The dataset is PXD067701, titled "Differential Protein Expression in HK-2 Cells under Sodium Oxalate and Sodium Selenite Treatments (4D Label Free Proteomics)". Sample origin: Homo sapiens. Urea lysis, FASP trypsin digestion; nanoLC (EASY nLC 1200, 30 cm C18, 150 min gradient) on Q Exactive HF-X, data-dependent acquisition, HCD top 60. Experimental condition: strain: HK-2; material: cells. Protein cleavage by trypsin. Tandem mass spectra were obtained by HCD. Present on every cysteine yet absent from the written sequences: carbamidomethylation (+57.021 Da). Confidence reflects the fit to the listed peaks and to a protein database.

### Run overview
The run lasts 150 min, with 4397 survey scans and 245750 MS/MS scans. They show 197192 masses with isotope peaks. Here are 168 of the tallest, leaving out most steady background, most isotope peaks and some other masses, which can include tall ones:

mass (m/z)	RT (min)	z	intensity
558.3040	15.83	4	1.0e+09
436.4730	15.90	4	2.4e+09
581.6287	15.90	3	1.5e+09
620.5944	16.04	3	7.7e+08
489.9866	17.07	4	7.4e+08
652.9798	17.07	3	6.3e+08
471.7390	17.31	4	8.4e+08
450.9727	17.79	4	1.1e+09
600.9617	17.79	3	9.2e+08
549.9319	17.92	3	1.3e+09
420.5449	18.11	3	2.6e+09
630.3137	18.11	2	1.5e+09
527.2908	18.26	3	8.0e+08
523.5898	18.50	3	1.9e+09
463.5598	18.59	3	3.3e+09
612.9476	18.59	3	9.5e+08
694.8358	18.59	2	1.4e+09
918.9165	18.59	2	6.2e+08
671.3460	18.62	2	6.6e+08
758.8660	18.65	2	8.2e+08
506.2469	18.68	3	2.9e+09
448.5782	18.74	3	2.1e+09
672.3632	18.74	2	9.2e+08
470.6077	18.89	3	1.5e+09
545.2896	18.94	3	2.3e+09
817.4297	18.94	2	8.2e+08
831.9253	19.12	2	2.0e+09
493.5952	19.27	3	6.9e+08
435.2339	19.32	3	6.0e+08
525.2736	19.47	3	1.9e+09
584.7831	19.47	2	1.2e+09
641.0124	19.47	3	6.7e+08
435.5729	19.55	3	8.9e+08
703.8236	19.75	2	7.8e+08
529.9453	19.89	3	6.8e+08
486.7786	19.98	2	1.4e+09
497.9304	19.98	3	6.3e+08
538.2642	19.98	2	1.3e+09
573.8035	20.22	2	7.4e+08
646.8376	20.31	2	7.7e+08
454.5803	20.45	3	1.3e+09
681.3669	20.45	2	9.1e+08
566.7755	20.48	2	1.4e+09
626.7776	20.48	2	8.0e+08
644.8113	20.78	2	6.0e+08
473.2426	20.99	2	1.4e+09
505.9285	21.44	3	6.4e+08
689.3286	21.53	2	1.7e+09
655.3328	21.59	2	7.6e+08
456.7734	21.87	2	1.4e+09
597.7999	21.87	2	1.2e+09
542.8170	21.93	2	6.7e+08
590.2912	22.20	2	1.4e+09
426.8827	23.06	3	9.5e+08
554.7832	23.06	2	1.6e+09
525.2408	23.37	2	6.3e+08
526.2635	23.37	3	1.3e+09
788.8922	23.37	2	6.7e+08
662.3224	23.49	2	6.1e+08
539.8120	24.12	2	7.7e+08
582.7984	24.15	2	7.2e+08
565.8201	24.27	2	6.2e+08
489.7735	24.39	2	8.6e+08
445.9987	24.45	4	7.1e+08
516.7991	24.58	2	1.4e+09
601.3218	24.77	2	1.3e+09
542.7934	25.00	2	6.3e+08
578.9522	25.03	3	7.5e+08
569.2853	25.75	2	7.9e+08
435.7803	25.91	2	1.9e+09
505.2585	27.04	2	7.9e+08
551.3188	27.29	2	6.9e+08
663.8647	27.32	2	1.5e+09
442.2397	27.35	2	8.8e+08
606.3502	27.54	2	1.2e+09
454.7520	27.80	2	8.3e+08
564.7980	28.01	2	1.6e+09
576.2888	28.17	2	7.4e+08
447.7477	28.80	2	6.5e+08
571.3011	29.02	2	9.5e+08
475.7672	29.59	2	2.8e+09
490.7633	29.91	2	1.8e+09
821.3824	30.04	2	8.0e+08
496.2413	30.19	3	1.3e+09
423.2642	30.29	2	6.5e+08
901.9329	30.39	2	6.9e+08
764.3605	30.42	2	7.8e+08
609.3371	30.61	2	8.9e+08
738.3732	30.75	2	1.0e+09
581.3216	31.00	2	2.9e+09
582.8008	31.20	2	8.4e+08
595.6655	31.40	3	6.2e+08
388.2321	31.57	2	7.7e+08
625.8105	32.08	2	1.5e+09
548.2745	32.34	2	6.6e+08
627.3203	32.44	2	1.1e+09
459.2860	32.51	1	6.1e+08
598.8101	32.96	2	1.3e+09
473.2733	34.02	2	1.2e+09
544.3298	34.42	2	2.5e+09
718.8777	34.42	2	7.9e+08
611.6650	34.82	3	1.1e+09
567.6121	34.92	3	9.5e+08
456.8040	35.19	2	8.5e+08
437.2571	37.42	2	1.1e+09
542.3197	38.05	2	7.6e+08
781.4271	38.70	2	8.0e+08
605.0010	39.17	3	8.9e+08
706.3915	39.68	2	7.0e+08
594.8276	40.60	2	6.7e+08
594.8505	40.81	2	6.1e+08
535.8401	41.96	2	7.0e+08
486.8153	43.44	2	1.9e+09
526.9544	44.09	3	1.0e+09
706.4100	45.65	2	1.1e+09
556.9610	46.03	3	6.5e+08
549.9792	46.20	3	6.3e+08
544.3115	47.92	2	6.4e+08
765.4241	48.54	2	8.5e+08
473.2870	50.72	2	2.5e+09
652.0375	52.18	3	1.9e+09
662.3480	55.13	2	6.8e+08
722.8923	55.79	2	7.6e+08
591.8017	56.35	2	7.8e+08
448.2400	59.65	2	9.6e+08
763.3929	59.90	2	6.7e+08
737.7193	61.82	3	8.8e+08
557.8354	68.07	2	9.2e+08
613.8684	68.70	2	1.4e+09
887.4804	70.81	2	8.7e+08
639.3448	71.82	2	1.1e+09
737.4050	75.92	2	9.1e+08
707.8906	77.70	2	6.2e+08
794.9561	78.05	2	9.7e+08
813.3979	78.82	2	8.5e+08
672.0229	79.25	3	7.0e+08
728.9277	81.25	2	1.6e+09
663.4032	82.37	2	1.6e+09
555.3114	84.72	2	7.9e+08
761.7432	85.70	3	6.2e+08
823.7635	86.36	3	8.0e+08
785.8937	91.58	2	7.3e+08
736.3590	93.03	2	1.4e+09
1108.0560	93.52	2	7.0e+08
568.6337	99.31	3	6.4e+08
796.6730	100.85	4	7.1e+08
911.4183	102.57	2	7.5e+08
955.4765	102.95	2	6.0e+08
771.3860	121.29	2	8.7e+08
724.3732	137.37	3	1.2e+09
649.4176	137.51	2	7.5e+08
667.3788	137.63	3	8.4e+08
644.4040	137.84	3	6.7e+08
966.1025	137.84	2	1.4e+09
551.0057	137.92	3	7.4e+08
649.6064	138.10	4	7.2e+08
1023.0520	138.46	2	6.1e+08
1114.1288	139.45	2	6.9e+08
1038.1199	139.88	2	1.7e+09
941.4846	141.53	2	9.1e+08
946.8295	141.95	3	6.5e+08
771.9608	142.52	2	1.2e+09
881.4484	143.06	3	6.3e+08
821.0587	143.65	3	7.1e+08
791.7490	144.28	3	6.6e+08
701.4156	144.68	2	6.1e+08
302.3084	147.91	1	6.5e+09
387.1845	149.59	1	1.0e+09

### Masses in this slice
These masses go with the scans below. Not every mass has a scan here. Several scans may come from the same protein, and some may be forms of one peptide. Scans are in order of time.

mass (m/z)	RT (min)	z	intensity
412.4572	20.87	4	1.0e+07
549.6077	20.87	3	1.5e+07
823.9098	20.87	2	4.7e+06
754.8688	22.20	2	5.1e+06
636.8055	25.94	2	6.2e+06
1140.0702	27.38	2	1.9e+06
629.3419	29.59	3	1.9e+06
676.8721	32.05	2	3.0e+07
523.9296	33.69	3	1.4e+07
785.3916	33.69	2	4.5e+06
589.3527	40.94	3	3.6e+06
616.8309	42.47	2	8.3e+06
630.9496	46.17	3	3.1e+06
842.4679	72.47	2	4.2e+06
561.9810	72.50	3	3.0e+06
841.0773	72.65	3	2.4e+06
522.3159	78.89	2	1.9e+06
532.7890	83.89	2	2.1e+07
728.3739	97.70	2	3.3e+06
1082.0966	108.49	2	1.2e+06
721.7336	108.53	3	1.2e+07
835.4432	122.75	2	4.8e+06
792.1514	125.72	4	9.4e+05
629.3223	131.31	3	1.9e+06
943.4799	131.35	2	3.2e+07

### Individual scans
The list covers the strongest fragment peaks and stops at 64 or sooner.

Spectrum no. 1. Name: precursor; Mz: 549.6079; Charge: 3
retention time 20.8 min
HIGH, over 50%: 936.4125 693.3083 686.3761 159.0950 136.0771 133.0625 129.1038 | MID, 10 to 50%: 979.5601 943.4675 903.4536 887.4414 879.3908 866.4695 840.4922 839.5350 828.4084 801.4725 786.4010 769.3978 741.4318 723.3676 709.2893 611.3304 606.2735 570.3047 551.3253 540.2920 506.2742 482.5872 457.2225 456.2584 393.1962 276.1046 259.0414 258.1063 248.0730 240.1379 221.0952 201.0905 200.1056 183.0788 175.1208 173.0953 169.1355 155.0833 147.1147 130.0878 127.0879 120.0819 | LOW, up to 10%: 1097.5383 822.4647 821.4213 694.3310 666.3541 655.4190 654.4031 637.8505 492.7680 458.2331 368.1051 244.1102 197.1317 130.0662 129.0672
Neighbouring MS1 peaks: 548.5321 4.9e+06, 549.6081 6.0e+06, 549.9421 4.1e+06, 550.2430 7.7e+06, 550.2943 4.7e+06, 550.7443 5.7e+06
Best candidate: DCPTGHLTVDEFKK
P(correct): 99%
Source protein: Hippocalcin-like protein 1 (HPCAL1, P37235)
Ion assignments: y1 +K at 147.1147 | y4 +EFK at 551.3253 | y5 +D at 666.3541 | y7 +TV at 866.4695 | y8 +L at 979.5601 | y11++ +TGH at 637.8505 | y12++ +P at 686.3761 | y1-H2O at 129.1038 | y1-NH3 at 130.0878 | a2 at 248.0730 | imm. F at 120.0819

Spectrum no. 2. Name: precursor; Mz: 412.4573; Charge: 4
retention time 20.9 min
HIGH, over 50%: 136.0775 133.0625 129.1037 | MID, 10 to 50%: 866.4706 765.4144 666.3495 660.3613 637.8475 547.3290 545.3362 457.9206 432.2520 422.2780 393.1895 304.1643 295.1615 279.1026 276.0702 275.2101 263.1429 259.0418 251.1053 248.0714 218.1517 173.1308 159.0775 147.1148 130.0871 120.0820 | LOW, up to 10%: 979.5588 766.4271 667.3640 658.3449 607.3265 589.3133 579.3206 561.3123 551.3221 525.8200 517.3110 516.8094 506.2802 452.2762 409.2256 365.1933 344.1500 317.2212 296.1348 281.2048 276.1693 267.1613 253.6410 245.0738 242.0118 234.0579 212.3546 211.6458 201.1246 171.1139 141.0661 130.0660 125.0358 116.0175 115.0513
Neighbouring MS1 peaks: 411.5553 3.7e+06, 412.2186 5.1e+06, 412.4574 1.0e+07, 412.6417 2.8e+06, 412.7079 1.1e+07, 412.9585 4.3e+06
The same neutral mass as scan 1, at another charge and at about the same time. Shared peaks include that scan's y1, y4, y5, y7, y8 and y11++.
Best candidate: DCPTGHLTVDEFKK
P(correct): 99%
Source protein: Hippocalcin-like protein 1 (HPCAL1, P37235)
Ion assignments: y1 +K at 147.1148 | y2 +K at 275.2101 | y3 +F at 422.2780 | y3++ at 211.6458 | y4 +E at 551.3221 | y4++ at 276.1693 | y5 +D at 666.3495 | y6 +V at 765.4144 | y7 +T at 866.4706 | y8 +L at 979.5588 | y11++ +TGH at 637.8475 | y12+++ +P at 457.9206 | b2 +DC at 276.0702 | y1-H2O at 129.1037 | y1-NH3 at 130.0871 | y4-H2O++ at 267.1613 | a2 at 248.0714 | VDE internal at 344.1500 | PTGH internal at 393.1895 | TGHL internal at 409.2256 | PTGHL internal at 506.2802 | PTGHLT internal at 607.3265 | imm. F at 120.0820

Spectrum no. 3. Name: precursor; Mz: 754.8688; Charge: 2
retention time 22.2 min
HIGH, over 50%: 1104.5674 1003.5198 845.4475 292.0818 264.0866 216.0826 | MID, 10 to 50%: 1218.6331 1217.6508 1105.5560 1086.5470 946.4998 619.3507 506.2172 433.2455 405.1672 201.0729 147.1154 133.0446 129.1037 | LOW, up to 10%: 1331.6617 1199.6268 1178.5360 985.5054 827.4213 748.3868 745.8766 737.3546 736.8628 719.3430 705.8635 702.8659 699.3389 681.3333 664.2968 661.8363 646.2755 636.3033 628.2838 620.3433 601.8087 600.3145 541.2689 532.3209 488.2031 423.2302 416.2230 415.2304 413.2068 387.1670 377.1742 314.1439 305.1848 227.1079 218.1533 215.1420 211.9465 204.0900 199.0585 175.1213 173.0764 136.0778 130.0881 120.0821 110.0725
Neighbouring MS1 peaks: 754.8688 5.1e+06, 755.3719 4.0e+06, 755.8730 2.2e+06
Best candidate: CMLTGTPESVQSAK
P(correct): 99%
Source protein: Far upstream element-binding protein 1 (FUBP1, Q96AE4)
Ion assignments: y1 +K at 147.1154 | y2 +A at 218.1533 | y3 +S at 305.1848 | y4 +Q at 433.2455 | y5 +V at 532.3209 | y6 +S at 619.3507 | y7 +E at 748.3868 | y8 +P at 845.4475 | y8++ at 423.2302 | y9 +T at 946.4998 | y10 +G at 1003.5198 | y11 +T at 1104.5674 | y12 +L at 1217.6508 | b2 +CM at 292.0818 | b3 +L at 405.1672 | b4 +T at 506.2172 | b6 +GT at 664.2968 | y1-H2O at 129.1037 | y1-NH3 at 130.0881 | y4-H2O at 415.2304 | y4-NH3 at 416.2230 | y10-H2O at 985.5054 | y11-H2O at 1086.5470 | y12-H2O at 1199.6268 | y13-NH3 at 1331.6617 | b4-H2O at 488.2031 | b6-H2O at 646.2755 | a1 at 133.0446 | a2 at 264.0866 | a3 at 377.1742 | LT internal at 215.1420 | PE internal at 227.1079 | PESV internal at 413.2068 | PESVQ internal at 541.2689

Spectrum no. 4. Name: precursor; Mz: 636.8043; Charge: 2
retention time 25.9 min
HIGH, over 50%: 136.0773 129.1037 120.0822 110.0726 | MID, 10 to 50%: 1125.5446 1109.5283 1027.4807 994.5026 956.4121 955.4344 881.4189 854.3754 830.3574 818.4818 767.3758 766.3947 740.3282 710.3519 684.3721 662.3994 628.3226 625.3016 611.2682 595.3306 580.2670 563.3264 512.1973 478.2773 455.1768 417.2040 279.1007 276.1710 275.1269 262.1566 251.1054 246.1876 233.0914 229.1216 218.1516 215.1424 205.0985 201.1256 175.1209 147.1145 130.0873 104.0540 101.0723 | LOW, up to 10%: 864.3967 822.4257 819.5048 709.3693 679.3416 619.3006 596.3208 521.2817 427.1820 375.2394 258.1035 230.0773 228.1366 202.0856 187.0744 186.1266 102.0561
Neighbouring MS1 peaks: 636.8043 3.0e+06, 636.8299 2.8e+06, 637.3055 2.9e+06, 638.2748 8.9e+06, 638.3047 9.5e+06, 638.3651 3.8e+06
Best candidate: YDLDGNGYISR
P(correct): 99%
Source protein: Hippocalcin-like protein 1 (HPCAL1, P37235) (or a close relative)
Ion assignments: y1 +R at 175.1209 | y2 +S at 262.1566 | y3 +I at 375.2394 | y5 +GY at 595.3306 | y6 +N at 709.3693 | y7 +G at 766.3947 | y8 +D at 881.4189 | y9 +L at 994.5026 | y10 +D at 1109.5283 | b2 +YD at 279.1007 | y4-NH3 at 521.2817 | y8-NH3 at 864.3967 | a2 at 251.1054 | imm. Y at 136.0773

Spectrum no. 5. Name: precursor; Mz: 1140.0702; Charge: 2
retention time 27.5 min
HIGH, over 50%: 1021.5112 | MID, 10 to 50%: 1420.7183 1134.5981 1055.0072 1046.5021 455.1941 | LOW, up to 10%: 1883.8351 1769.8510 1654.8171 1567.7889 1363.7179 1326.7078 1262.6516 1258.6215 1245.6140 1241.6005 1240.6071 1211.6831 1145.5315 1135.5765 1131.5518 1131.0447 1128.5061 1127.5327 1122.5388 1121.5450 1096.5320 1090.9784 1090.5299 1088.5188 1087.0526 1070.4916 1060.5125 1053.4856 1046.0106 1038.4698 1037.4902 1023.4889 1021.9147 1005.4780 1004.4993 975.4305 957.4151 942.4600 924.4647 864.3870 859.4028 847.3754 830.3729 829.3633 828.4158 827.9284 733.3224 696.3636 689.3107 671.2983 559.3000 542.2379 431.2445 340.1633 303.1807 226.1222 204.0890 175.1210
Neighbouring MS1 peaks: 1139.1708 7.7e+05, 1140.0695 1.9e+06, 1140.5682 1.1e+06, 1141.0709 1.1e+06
Best candidate: VAPQNDSFGTQLPPMHQQQR
P(correct): 99%
Source protein: a variant or close relative of Far upstream element-binding protein 1 (FUBP1, Q96AE4)
Ion assignments: y1 +R at 175.1210 | y2 +Q at 303.1807 | y3 +Q at 431.2445 | y4 +Q at 559.3000 | y5 +H at 696.3636 | y7 +PM at 924.4647 | y8 +P at 1021.5112 | y9 +L at 1134.5981 | y10 +Q at 1262.6516 | y11 +T at 1363.7179 | y12 +G at 1420.7183 | y13 +F at 1567.7889 | y14 +S at 1654.8171 | y14++ at 827.9284 | y15 +D at 1769.8510 | y16++ +N at 942.4600 | y18++ +PQ at 1055.0072 | y19++ +A at 1090.5299 | b8 at 859.4028 | b11 +GTQ at 1145.5315 | b12 +L at 1258.6215 | y8-NH3 at 1004.4993 | y10-NH3 at 1245.6140 | y18-H2O++ at 1046.0106 | y18-NH3++ at 1046.5021 | b11-H2O at 1127.5327 | b11-NH3 at 1128.5061 | b12-H2O at 1240.6071 | b12-NH3 at 1241.6005 | precursor-H2O++ at 1131.0447 | precursor-NH3++ at 1131.5518 | PQ internal at 226.1222 | PQN internal at 340.1633 | PQND internal at 455.1941

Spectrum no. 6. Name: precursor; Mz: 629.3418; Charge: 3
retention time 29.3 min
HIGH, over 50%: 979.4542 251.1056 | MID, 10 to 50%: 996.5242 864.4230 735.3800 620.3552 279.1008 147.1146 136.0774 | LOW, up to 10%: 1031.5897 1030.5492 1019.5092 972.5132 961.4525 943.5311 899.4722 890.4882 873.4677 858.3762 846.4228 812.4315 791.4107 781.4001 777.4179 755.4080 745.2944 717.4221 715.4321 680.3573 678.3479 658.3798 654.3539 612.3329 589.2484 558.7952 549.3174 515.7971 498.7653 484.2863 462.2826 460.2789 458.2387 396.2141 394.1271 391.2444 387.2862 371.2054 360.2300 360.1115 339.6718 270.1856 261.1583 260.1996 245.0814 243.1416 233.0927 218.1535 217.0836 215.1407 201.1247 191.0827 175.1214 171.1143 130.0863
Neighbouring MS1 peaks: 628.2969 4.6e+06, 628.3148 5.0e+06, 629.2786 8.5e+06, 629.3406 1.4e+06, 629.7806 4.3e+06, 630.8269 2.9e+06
Best candidate: LPTEVNHVPSGPSIPADR
P(correct): 90%
Source protein: Msx2-interacting protein (SPEN, Q96T58)
Ion assignments: y1 +R at 175.1214 | y4 +PAD at 458.2387 | y7 +PSI at 755.4080 | y8 +G at 812.4315 | y9 +S at 899.4722 | y10 +P at 996.5242 | y10++ at 498.7653 | b6 at 654.3539 | b7 +H at 791.4107 | b7++ at 396.2141 | b8 +V at 890.4882 | b8-NH3 at 873.4677

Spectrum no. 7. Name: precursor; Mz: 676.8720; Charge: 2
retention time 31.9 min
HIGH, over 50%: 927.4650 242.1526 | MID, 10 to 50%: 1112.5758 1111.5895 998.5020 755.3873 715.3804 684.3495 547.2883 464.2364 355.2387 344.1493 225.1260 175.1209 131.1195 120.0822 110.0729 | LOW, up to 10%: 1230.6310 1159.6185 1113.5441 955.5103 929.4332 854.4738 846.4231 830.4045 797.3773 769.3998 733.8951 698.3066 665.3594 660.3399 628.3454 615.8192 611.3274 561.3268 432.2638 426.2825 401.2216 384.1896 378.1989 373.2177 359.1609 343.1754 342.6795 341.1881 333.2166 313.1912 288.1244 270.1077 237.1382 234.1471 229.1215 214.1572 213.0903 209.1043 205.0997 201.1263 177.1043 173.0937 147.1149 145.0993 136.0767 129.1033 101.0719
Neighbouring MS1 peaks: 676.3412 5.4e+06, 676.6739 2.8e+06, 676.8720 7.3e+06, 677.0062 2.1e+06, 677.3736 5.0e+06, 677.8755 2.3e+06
Best candidate: IQIAPDSGGLPER
P(correct): 99%
Source protein: Far upstream element-binding protein 1 (FUBP1, Q96AE4)
Ion assignments: y1 +R at 175.1209 | y3 +PE at 401.2216 | y6 +GGL at 628.3454 | y7 +S at 715.3804 | y8 +D at 830.4045 | y9 +P at 927.4650 | y9++ at 464.2364 | y10 +A at 998.5020 | y11 +I at 1111.5895 | b2 +IQ at 242.1526 | b3 +I at 355.2387 | y3-NH3 at 384.1896 | y6-NH3 at 611.3274 | y11-H2O++ at 547.2883 | b2-NH3 at 225.1260 | a2 at 214.1572 | PD internal at 213.0903 | QIA internal at 313.1912 | imm. Q at 101.0719

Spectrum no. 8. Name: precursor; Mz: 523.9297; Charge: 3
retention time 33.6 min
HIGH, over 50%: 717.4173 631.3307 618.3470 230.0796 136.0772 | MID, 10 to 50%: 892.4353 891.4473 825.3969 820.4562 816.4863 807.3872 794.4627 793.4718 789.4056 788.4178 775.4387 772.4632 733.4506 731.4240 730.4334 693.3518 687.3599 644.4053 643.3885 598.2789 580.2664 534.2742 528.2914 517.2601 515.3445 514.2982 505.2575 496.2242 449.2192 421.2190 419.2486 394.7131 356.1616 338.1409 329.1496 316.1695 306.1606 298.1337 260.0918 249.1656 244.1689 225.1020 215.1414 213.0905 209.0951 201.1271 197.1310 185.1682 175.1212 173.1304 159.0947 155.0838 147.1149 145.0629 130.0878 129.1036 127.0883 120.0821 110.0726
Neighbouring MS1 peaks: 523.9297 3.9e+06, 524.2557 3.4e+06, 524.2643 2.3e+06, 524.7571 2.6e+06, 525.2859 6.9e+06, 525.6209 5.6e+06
Best candidate: EISHMLNNPDIMR
P(correct): 99%
Source protein: Ubiquilin-1 (UBQLN1, Q9UMX0)
Ion assignments: y1 +R at 175.1212 | y2 +M at 306.1606 | y3 +I at 419.2486 | y4 +D at 534.2742 | y5 +P at 631.3307 | y5++ at 316.1695 | b5 at 598.2789 | b7 +LN at 825.3969 | b4-H2O at 449.2192 | b5-H2O at 580.2664 | b6-H2O at 693.3518 | b7-H2O at 807.3872 | a2 at 215.1414 | imm. H at 110.0726

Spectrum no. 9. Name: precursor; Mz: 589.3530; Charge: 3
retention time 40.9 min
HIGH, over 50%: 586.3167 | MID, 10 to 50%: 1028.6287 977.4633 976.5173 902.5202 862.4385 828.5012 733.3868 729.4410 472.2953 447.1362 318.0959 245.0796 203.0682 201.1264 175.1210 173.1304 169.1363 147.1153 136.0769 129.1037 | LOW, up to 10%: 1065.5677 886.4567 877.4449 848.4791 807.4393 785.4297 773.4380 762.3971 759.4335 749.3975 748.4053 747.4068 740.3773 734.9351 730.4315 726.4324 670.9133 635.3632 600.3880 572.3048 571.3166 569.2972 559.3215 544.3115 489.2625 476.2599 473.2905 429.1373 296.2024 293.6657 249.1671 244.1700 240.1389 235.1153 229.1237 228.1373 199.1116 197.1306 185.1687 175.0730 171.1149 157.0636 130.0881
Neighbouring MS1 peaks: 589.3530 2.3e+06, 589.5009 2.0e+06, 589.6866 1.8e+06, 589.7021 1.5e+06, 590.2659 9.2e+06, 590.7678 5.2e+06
Best candidate: TPVQAAAVSIVEKPVTR
P(correct): 90%
Source protein: Msx2-interacting protein (SPEN, Q96T58)
Ion assignments: y1 +R at 175.1210 | y4 +PVT at 472.2953 | y5 +K at 600.3880 | y6 +E at 729.4410 | y7 +V at 828.5012 | y9 +SI at 1028.6287 | y13++ at 670.9133 | y14++ +Q at 734.9351 | b2 +TP at 199.1116 | y4-NH3++ at 228.1373 | y14-NH3++ at 726.4324 | b9-H2O at 807.4393 | a2 at 171.1149

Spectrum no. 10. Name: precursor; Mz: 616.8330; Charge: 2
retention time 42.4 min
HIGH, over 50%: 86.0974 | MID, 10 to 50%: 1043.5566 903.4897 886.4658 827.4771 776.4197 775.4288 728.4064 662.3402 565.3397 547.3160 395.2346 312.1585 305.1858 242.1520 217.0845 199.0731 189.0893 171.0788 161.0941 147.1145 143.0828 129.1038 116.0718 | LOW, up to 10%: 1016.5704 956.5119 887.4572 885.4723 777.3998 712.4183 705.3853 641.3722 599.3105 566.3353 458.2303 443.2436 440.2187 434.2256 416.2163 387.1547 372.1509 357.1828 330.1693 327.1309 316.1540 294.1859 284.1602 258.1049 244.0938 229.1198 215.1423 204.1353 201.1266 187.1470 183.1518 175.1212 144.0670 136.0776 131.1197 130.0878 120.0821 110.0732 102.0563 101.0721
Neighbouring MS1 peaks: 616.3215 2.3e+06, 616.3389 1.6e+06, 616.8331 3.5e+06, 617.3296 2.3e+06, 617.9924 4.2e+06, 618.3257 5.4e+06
Best candidate: DTIQIDLETGK
P(correct): 99%
Source protein: Small ribosomal subunit protein eS4, X isoform (RPS4X, P62701)
Ion assignments: y1 +K at 147.1145 | y2 +G at 204.1353 | y3 +T at 305.1858 | y4 +E at 434.2256 | y5 +L at 547.3160 | y6 +D at 662.3402 | y7 +I at 775.4288 | y8 +Q at 903.4897 | y9 +I at 1016.5704 | b2 +DT at 217.0845 | b3 +I at 330.1693 | b4 +Q at 458.2303 | y1-H2O at 129.1038 | y1-NH3 at 130.0878 | y4-H2O at 416.2163 | y8-H2O at 885.4723 | y8-NH3 at 886.4658 | y8-H2O++ at 443.2436 | b2-H2O at 199.0731 | b3-H2O at 312.1585 | b4-H2O at 440.2187 | a2 at 189.0893 | TI-CO internal at 187.1470 | ID-CO internal at 201.1266 | TI internal at 215.1423 | ID internal at 229.1198 | IQ internal at 242.1520 | QID internal at 357.1828 | imm. L/I at 86.0974 | imm. Q at 101.0721 | imm. E at 102.0563

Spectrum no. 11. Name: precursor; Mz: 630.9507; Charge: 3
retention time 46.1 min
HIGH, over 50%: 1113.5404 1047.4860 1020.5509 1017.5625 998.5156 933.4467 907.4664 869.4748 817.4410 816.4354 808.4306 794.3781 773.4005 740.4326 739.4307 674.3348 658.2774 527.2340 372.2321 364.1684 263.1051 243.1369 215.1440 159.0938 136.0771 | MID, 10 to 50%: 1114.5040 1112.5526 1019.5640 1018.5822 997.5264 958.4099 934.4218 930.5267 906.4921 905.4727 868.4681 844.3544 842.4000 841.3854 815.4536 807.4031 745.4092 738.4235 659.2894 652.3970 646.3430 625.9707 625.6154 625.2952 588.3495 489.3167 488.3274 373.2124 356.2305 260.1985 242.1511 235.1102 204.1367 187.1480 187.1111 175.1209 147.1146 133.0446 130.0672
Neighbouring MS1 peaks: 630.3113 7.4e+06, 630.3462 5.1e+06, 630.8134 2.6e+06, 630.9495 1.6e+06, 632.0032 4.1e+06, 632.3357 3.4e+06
Best candidate: SGERPFVCNWMYCGK
P(correct): 99%
Source protein: Transcription factor Sp3 (SP3, Q02447)
Ion assignments: y1 +K at 147.1146 | y2 +G at 204.1367 | y3 +C at 364.1684 | y4 +Y at 527.2340 | y5 +M at 658.2774 | y6 +W at 844.3544 | y7 +N at 958.4099 | b6 at 674.3348 | b7 +V at 773.4005 | b8 +C at 933.4467 | b9 +N at 1047.4860 | y2-NH3 at 187.1111 | a6 at 646.3430 | a7 at 745.4092 | imm. C(cam) at 133.0446 | imm. Y at 136.0771 | imm. W at 159.0938

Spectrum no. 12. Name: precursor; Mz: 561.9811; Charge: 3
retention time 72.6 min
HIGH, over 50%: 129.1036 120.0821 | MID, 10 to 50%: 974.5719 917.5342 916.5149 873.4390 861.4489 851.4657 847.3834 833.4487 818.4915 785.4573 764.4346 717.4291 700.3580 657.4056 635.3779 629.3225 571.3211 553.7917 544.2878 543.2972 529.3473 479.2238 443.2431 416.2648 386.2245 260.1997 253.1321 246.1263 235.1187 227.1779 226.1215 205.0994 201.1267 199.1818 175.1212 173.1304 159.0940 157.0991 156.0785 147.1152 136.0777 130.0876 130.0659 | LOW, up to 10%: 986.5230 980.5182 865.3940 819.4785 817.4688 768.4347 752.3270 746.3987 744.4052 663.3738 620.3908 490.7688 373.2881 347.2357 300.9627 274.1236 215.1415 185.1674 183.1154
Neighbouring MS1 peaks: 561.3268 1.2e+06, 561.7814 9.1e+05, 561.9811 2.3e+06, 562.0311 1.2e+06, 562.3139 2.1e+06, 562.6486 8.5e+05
Best candidate: LIMANPQMQQLIQR
P(correct): 99%
Source protein: Ubiquilin-1 (UBQLN1, Q9UMX0) (or a close relative)
Ion assignments: y1 +R at 175.1212 | y3 +IQ at 416.2648 | y4 +L at 529.3473 | y5 +Q at 657.4056 | y6 +Q at 785.4573 | y7 +M at 916.5149 | y9++ +PQ at 571.3211 | b2 +LI at 227.1779 | b5 +MAN at 543.2972 | y6-NH3 at 768.4347 | a2 at 199.1818

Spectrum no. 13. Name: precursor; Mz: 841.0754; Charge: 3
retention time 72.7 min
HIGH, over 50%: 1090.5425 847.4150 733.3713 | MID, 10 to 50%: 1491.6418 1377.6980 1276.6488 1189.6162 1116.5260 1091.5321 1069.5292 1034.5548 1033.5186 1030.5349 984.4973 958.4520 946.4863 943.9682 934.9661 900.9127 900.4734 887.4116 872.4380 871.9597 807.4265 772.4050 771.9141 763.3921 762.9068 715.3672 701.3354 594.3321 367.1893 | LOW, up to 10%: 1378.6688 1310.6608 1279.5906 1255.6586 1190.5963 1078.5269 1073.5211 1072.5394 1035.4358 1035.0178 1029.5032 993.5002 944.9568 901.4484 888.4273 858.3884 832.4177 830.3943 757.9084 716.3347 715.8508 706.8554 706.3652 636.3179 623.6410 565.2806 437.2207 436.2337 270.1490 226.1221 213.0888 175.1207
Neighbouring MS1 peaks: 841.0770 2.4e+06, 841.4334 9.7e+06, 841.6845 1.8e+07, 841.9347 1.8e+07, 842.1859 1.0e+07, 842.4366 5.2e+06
Best candidate: VPAPTGAPPGGQPDYSAAWAEYYR
P(correct): 90%
Source protein: Far upstream element-binding protein 1 (FUBP1, Q96AE4)
Ion assignments: y1 +R at 175.1207 | y5 at 701.3354 | y6 +W at 887.4116 | y7 +A at 958.4520 | y8 +A at 1029.5032 | y9 +S at 1116.5260 | y10 +Y at 1279.5906 | b7 at 594.3321 | b12 at 1030.5349 | y15-H2O++ at 858.3884

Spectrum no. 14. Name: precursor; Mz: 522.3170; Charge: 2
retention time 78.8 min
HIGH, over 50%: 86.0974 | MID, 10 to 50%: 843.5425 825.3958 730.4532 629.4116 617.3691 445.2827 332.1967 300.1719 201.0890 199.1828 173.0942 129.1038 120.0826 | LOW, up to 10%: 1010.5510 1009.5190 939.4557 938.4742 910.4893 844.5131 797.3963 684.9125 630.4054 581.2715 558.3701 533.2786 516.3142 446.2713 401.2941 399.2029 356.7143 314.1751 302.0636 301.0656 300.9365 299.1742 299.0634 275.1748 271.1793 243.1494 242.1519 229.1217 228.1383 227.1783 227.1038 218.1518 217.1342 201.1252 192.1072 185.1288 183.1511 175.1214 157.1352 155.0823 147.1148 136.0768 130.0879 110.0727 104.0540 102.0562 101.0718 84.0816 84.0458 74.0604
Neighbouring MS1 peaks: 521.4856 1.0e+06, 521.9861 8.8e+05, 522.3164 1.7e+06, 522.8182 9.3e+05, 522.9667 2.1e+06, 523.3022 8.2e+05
Best candidate: AEIITDLLR
P(correct): 99%
Source protein: Far upstream element-binding protein 1 (FUBP1, Q96AE4)
Ion assignments: y1 +R at 175.1214 | y3 +LL at 401.2941 | y4 +D at 516.3142 | y5 +T at 617.3691 | y6 +I at 730.4532 | y7 +I at 843.5425 | b2 +AE at 201.0890 | b3 +I at 314.1751 | y2-NH3 at 271.1793 | a2 at 173.0942 | II-CO internal at 199.1828 | DL-CO internal at 201.1252 | II internal at 227.1783 | DL internal at 229.1217 | imm. T at 74.0604 | imm. E-H2O at 84.0458 | imm. L/I at 86.0974 | imm. E at 102.0562

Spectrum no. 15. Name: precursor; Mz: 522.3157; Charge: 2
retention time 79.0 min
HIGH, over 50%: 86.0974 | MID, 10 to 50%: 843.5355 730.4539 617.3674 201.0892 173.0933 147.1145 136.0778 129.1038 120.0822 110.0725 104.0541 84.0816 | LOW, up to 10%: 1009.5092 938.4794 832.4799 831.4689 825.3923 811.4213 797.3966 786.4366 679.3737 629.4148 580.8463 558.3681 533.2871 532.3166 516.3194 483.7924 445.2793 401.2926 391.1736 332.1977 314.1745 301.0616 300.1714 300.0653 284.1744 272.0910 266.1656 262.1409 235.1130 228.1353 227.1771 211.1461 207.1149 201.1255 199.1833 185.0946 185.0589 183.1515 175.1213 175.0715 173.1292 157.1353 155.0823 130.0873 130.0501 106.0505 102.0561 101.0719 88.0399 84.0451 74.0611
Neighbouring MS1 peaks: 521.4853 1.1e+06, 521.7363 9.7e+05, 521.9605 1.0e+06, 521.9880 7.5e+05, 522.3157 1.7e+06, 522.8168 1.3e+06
Same precursor as scan 14 and at about the same time. Recurring here: scan 14's b2, b3, y1, y3, y4, y5, y6 and y7.
Best candidate: AEIITDLLR
P(correct): 99%
Source protein: Far upstream element-binding protein 1 (FUBP1, Q96AE4)
Ion assignments: y1 +R at 175.1213 | y3 +LL at 401.2926 | y4 +D at 516.3194 | y5 +T at 617.3674 | y6 +I at 730.4539 | y7 +I at 843.5355 | b2 +AE at 201.0892 | b3 +I at 314.1745 | a2 at 173.0933 | II-CO internal at 199.1833 | II internal at 227.1771 | imm. T at 74.0611 | imm. E-H2O at 84.0451 | imm. L/I at 86.0974 | imm. D at 88.0399 | imm. E at 102.0561

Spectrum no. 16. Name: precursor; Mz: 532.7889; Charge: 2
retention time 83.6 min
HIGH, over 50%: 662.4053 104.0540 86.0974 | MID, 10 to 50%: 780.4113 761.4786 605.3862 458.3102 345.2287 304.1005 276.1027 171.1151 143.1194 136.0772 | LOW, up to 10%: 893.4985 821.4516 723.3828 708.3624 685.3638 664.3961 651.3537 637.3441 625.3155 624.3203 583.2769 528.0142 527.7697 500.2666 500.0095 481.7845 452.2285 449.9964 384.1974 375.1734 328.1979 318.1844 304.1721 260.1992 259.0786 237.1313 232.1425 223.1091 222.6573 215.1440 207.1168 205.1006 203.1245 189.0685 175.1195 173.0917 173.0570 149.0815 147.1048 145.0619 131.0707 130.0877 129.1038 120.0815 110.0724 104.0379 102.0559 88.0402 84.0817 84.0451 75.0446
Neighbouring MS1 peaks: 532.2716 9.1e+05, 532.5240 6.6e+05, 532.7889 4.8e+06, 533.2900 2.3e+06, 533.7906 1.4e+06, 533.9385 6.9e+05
Best candidate: DGMVGFIIGR
P(correct): 99%
Source protein: Far upstream element-binding protein 1 (FUBP1, Q96AE4)
Ion assignments: y1 +R at 175.1195 | y2 +G at 232.1425 | y3 +I at 345.2287 | y4 +I at 458.3102 | y5 +F at 605.3862 | y6 +G at 662.4053 | y7 +V at 761.4786 | b2 +DG at 173.0570 | b3 +M at 304.1005 | y3-NH3 at 328.1979 | a1 at 88.0402 | a2 at 145.0619 | a3 at 276.1027 | IG-CO internal at 143.1194 | IG internal at 171.1151 | GF internal at 205.1006 | GFI internal at 318.1844 | imm. L/I at 86.0974 | imm. M at 104.0540 | imm. F at 120.0815

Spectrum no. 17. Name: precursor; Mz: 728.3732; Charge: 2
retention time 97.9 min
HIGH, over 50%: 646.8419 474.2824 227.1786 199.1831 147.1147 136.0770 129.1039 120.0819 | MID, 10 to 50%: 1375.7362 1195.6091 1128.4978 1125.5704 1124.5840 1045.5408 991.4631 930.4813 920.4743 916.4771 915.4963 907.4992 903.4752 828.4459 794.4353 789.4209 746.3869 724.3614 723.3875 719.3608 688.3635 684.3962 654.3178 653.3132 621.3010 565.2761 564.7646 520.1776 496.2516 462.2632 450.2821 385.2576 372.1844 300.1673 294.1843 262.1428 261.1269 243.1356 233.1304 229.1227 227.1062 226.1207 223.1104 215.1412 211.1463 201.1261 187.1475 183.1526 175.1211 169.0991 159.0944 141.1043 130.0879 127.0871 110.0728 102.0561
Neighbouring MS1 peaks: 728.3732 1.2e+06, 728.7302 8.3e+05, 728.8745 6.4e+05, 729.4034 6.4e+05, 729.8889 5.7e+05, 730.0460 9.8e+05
Best candidate: YPAGFMDVISIDK
P(correct): 99%
Source protein: Small ribosomal subunit protein eS4, X isoform (RPS4X, P62701)
Ion assignments: y1 +K at 147.1147 | y2 +D at 262.1428 | y4 +SI at 462.2632 | y8 at 920.4743 | y10 +GF at 1124.5840 | y11 +A at 1195.6091 | y12++ +P at 646.8419 | b2 +YP at 261.1269 | y1-H2O at 129.1039 | y1-NH3 at 130.0879 | y8-NH3 at 903.4752 | a2 at 233.1304 | precursor-H2O++ at 719.3608 | PAG internal at 226.1207 | imm. F at 120.0819 | imm. Y at 136.0770

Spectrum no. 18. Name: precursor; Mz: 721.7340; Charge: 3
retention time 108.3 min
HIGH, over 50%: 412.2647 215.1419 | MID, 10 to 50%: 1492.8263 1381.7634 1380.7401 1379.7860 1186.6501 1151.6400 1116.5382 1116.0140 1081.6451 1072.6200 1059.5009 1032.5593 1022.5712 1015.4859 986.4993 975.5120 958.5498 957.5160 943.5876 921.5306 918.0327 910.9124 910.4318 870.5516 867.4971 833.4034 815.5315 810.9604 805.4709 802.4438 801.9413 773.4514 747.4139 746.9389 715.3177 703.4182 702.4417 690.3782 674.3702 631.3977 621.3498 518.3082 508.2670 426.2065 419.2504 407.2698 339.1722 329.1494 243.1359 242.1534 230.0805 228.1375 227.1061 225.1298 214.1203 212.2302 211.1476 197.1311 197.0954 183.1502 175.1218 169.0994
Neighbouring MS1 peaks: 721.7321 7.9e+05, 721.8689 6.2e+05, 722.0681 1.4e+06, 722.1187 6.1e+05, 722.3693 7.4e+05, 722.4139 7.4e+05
Best candidate: VNDTIQIDLETGKITDFIK
P(correct): 99%
Source protein: Small ribosomal subunit protein eS4, X isoform (RPS4X, P62701)
Ion assignments: y3 +FIK at 407.2698 | y8 at 921.5306 | y9 +T at 1022.5712 | y10 +E at 1151.6400 | y12++ +DL at 690.3782 | y13 +I at 1492.8263 | y14++ +Q at 810.9604 | y15++ +I at 867.4971 | y16++ +T at 918.0327 | y17++ +D at 975.5120 | y18++ +N at 1032.5593 | b2 +VN at 214.1203 | b3 +D at 329.1494 | y14-H2O++ at 801.9413 | y14-NH3++ at 802.4438 | b2-NH3 at 197.0954
Likely co-fragmented peptide: GSLNEQIALVLMR [z=2] - y1 at 175.1218 | y5 at 631.3977 | y6 at 702.4417 | y8 at 943.5876 | y9 at 1072.6200

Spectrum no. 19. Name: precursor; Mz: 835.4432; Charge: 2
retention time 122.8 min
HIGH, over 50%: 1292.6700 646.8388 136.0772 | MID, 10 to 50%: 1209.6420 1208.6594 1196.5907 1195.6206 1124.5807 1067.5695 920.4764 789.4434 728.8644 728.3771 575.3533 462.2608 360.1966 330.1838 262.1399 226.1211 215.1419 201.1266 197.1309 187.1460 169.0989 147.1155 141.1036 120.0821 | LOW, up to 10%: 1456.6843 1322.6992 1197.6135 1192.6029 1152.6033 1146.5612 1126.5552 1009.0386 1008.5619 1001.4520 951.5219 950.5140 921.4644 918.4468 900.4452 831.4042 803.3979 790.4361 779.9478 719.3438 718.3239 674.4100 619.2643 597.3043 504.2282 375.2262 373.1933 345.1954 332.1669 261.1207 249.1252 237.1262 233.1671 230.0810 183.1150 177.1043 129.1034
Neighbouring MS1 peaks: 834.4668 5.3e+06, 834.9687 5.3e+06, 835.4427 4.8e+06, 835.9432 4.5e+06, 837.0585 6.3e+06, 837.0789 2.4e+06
Against scan 17, this peptide measures about 214.14 Da heavier. Recurring here: scan 17's y1, y2, y4, y8, y10, y11 and y12++.
Best candidate: ITYPAGFMDVISIDK
P(correct): 99%
Source protein: Small ribosomal subunit protein eS4, X isoform (RPS4X, P62701)
Ion assignments: y1 +K at 147.1155 | y2 +D at 262.1399 | y3 +I at 375.2262 | y4 +S at 462.2608 | y5 +I at 575.3533 | y6 +V at 674.4100 | y7 +D at 789.4434 | y8 +M at 920.4764 | y9 +F at 1067.5695 | y10 +G at 1124.5807 | y11 +A at 1195.6206 | y12 +P at 1292.6700 | y12++ at 646.8388 | y13++ +Y at 728.3771 | b2 +IT at 215.1419 | y1-H2O at 129.1034 | b2-H2O at 197.1309 | b3-H2O at 360.1966 | a2 at 187.1460 | PA-CO internal at 141.1036 | PA internal at 169.0989 | IS-H2O internal at 183.1150 | IS internal at 201.1266 | PAG internal at 226.1211 | YPA internal at 332.1669 | PAGF internal at 373.1933 | PAGFMD internal at 619.2643 | imm. F at 120.0821 | imm. Y at 136.0772

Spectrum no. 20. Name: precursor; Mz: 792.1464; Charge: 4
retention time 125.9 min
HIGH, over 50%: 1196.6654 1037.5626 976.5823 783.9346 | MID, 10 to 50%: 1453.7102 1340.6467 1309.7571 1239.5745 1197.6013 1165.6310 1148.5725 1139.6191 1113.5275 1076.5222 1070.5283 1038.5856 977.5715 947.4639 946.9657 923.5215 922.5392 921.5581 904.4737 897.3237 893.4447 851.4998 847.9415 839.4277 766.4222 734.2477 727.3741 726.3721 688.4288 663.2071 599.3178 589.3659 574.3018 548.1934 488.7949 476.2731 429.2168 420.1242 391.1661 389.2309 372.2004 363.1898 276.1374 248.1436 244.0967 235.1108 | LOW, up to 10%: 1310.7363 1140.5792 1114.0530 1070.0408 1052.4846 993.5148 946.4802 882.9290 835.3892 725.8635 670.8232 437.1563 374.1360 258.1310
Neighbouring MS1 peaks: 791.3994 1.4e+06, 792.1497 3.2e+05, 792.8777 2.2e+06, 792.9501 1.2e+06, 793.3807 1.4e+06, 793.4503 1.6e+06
Best candidate: unidentified

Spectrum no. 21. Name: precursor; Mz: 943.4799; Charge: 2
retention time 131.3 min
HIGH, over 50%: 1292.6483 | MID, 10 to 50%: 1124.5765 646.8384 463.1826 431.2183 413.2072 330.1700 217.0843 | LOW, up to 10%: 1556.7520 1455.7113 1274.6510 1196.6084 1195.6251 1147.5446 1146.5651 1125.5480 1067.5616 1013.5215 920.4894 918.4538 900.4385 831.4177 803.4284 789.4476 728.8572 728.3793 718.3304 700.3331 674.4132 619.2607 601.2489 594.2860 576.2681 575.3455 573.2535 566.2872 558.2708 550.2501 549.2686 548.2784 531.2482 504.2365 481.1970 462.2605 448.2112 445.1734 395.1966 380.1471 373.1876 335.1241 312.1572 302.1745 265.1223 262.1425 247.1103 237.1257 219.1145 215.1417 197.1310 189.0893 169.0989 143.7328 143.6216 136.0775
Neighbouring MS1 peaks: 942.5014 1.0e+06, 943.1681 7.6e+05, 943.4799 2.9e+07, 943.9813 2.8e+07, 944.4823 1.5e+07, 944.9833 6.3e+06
Compared with scan 19, this peptide measures about 216.07 Da heavier. Recurring here: scan 19's y7, y8, y9, y10, y11, y12, y12++ and y13++. Shifted by that mass: that scan's b2 to 431.2183 (b4 here).
Best candidate: TDITYPAGFMDVISIDK
P(correct): 99%
Source protein: Small ribosomal subunit protein eS4, X isoform (RPS4X, P62701)
Ion assignments: y2 +DK at 262.1425 | y4 +SI at 462.2605 | y5 +I at 575.3455 | y6 +V at 674.4132 | y7 +D at 789.4476 | y8 +M at 920.4894 | y9 +F at 1067.5616 | y10 +G at 1124.5765 | y11 +A at 1195.6251 | y12 +P at 1292.6483 | y12++ at 646.8384 | y13 +Y at 1455.7113 | y13++ at 728.3793 | y14 +T at 1556.7520 | b2 +TD at 217.0843 | b3 +I at 330.1700 | b4 +T at 431.2183 | b5 +Y at 594.2860 | y12-H2O at 1274.6510 | b3-H2O at 312.1572 | b4-H2O at 413.2072 | b5-H2O at 576.2681 | a2 at 189.0893 | a3 at 302.1745 | a5 at 566.2872 | PA internal at 169.0989 | IT-H2O internal at 197.1310 | IT internal at 215.1417 | TY-CO internal at 237.1257 | TY-H2O internal at 247.1103 | TY internal at 265.1223 | PAGFM internal at 504.2365 | PAGFMD internal at 619.2607 | imm. Y at 136.0775

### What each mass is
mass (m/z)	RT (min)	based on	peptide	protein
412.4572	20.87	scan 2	DCPTGHLTVDEFKK	HPCAL1
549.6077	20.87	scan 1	DCPTGHLTVDEFKK	HPCAL1
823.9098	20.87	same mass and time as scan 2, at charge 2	DCPTGHLTVDEFKK	HPCAL1
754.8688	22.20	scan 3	CMLTGTPESVQSAK	FUBP1
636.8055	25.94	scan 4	YDLDGNGYISR	HPCAL1 (or a close relative)
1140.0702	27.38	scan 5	VAPQNDSFGTQLPPMHQQQR	a variant or close relative of FUBP1
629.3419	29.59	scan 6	LPTEVNHVPSGPSIPADR	SPEN
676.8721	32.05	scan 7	IQIAPDSGGLPER	FUBP1
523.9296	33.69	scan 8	EISHMLNNPDIMR	UBQLN1
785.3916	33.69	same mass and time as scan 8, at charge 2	EISHMLNNPDIMR	UBQLN1
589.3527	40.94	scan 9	TPVQAAAVSIVEKPVTR	SPEN
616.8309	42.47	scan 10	DTIQIDLETGK	RPS4X
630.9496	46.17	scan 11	SGERPFVCNWMYCGK	SP3
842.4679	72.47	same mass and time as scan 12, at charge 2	LIMANPQMQQLIQR	UBQLN1 (or a close relative)
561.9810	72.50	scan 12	LIMANPQMQQLIQR	UBQLN1 (or a close relative)
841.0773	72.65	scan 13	VPAPTGAPPGGQPDYSAAWAEYYR	FUBP1
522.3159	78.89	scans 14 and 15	AEIITDLLR	FUBP1
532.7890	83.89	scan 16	DGMVGFIIGR	FUBP1
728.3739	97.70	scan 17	YPAGFMDVISIDK	RPS4X
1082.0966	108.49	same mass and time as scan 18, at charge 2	VNDTIQIDLETGKITDFIK	RPS4X
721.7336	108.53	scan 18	VNDTIQIDLETGKITDFIK	RPS4X
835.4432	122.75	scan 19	ITYPAGFMDVISIDK	RPS4X
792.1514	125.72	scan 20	unlabelled	-
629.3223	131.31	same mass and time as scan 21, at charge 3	TDITYPAGFMDVISIDK	RPS4X
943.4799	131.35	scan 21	TDITYPAGFMDVISIDK	RPS4X

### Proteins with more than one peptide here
- Scans 1, 2 and 4: 2 peptides of Hippocalcin-like protein 1 (HPCAL1, P37235). These scans cover residues 37-50 and 108-118 of its 193 residues. 1 of the peptides could also come from a close relative.
- Scans 3, 5, 7, 13, 14, 15 and 16: 6 peptides of Far upstream element-binding protein 1 (FUBP1, Q96AE4) or of its close relatives.
- Scans 6 and 9: 2 peptides of Msx2-interacting protein (SPEN, Q96T58). These scans cover residues 1826-1842 and 2994-3011 of its 3664 residues.
- Scans 8 and 12: 2 peptides of Ubiquilin-1 (UBQLN1, Q9UMX0). These scans cover residues 208-221 and 224-236 of its 589 residues. 1 of the peptides could also come from a close relative.
- Scans 10, 17, 18, 19 and 21: 5 peptides of Small ribosomal subunit protein eS4, X isoform (RPS4X, P62701). These scans cover residues 78-94 and 156-174 of its 263 residues.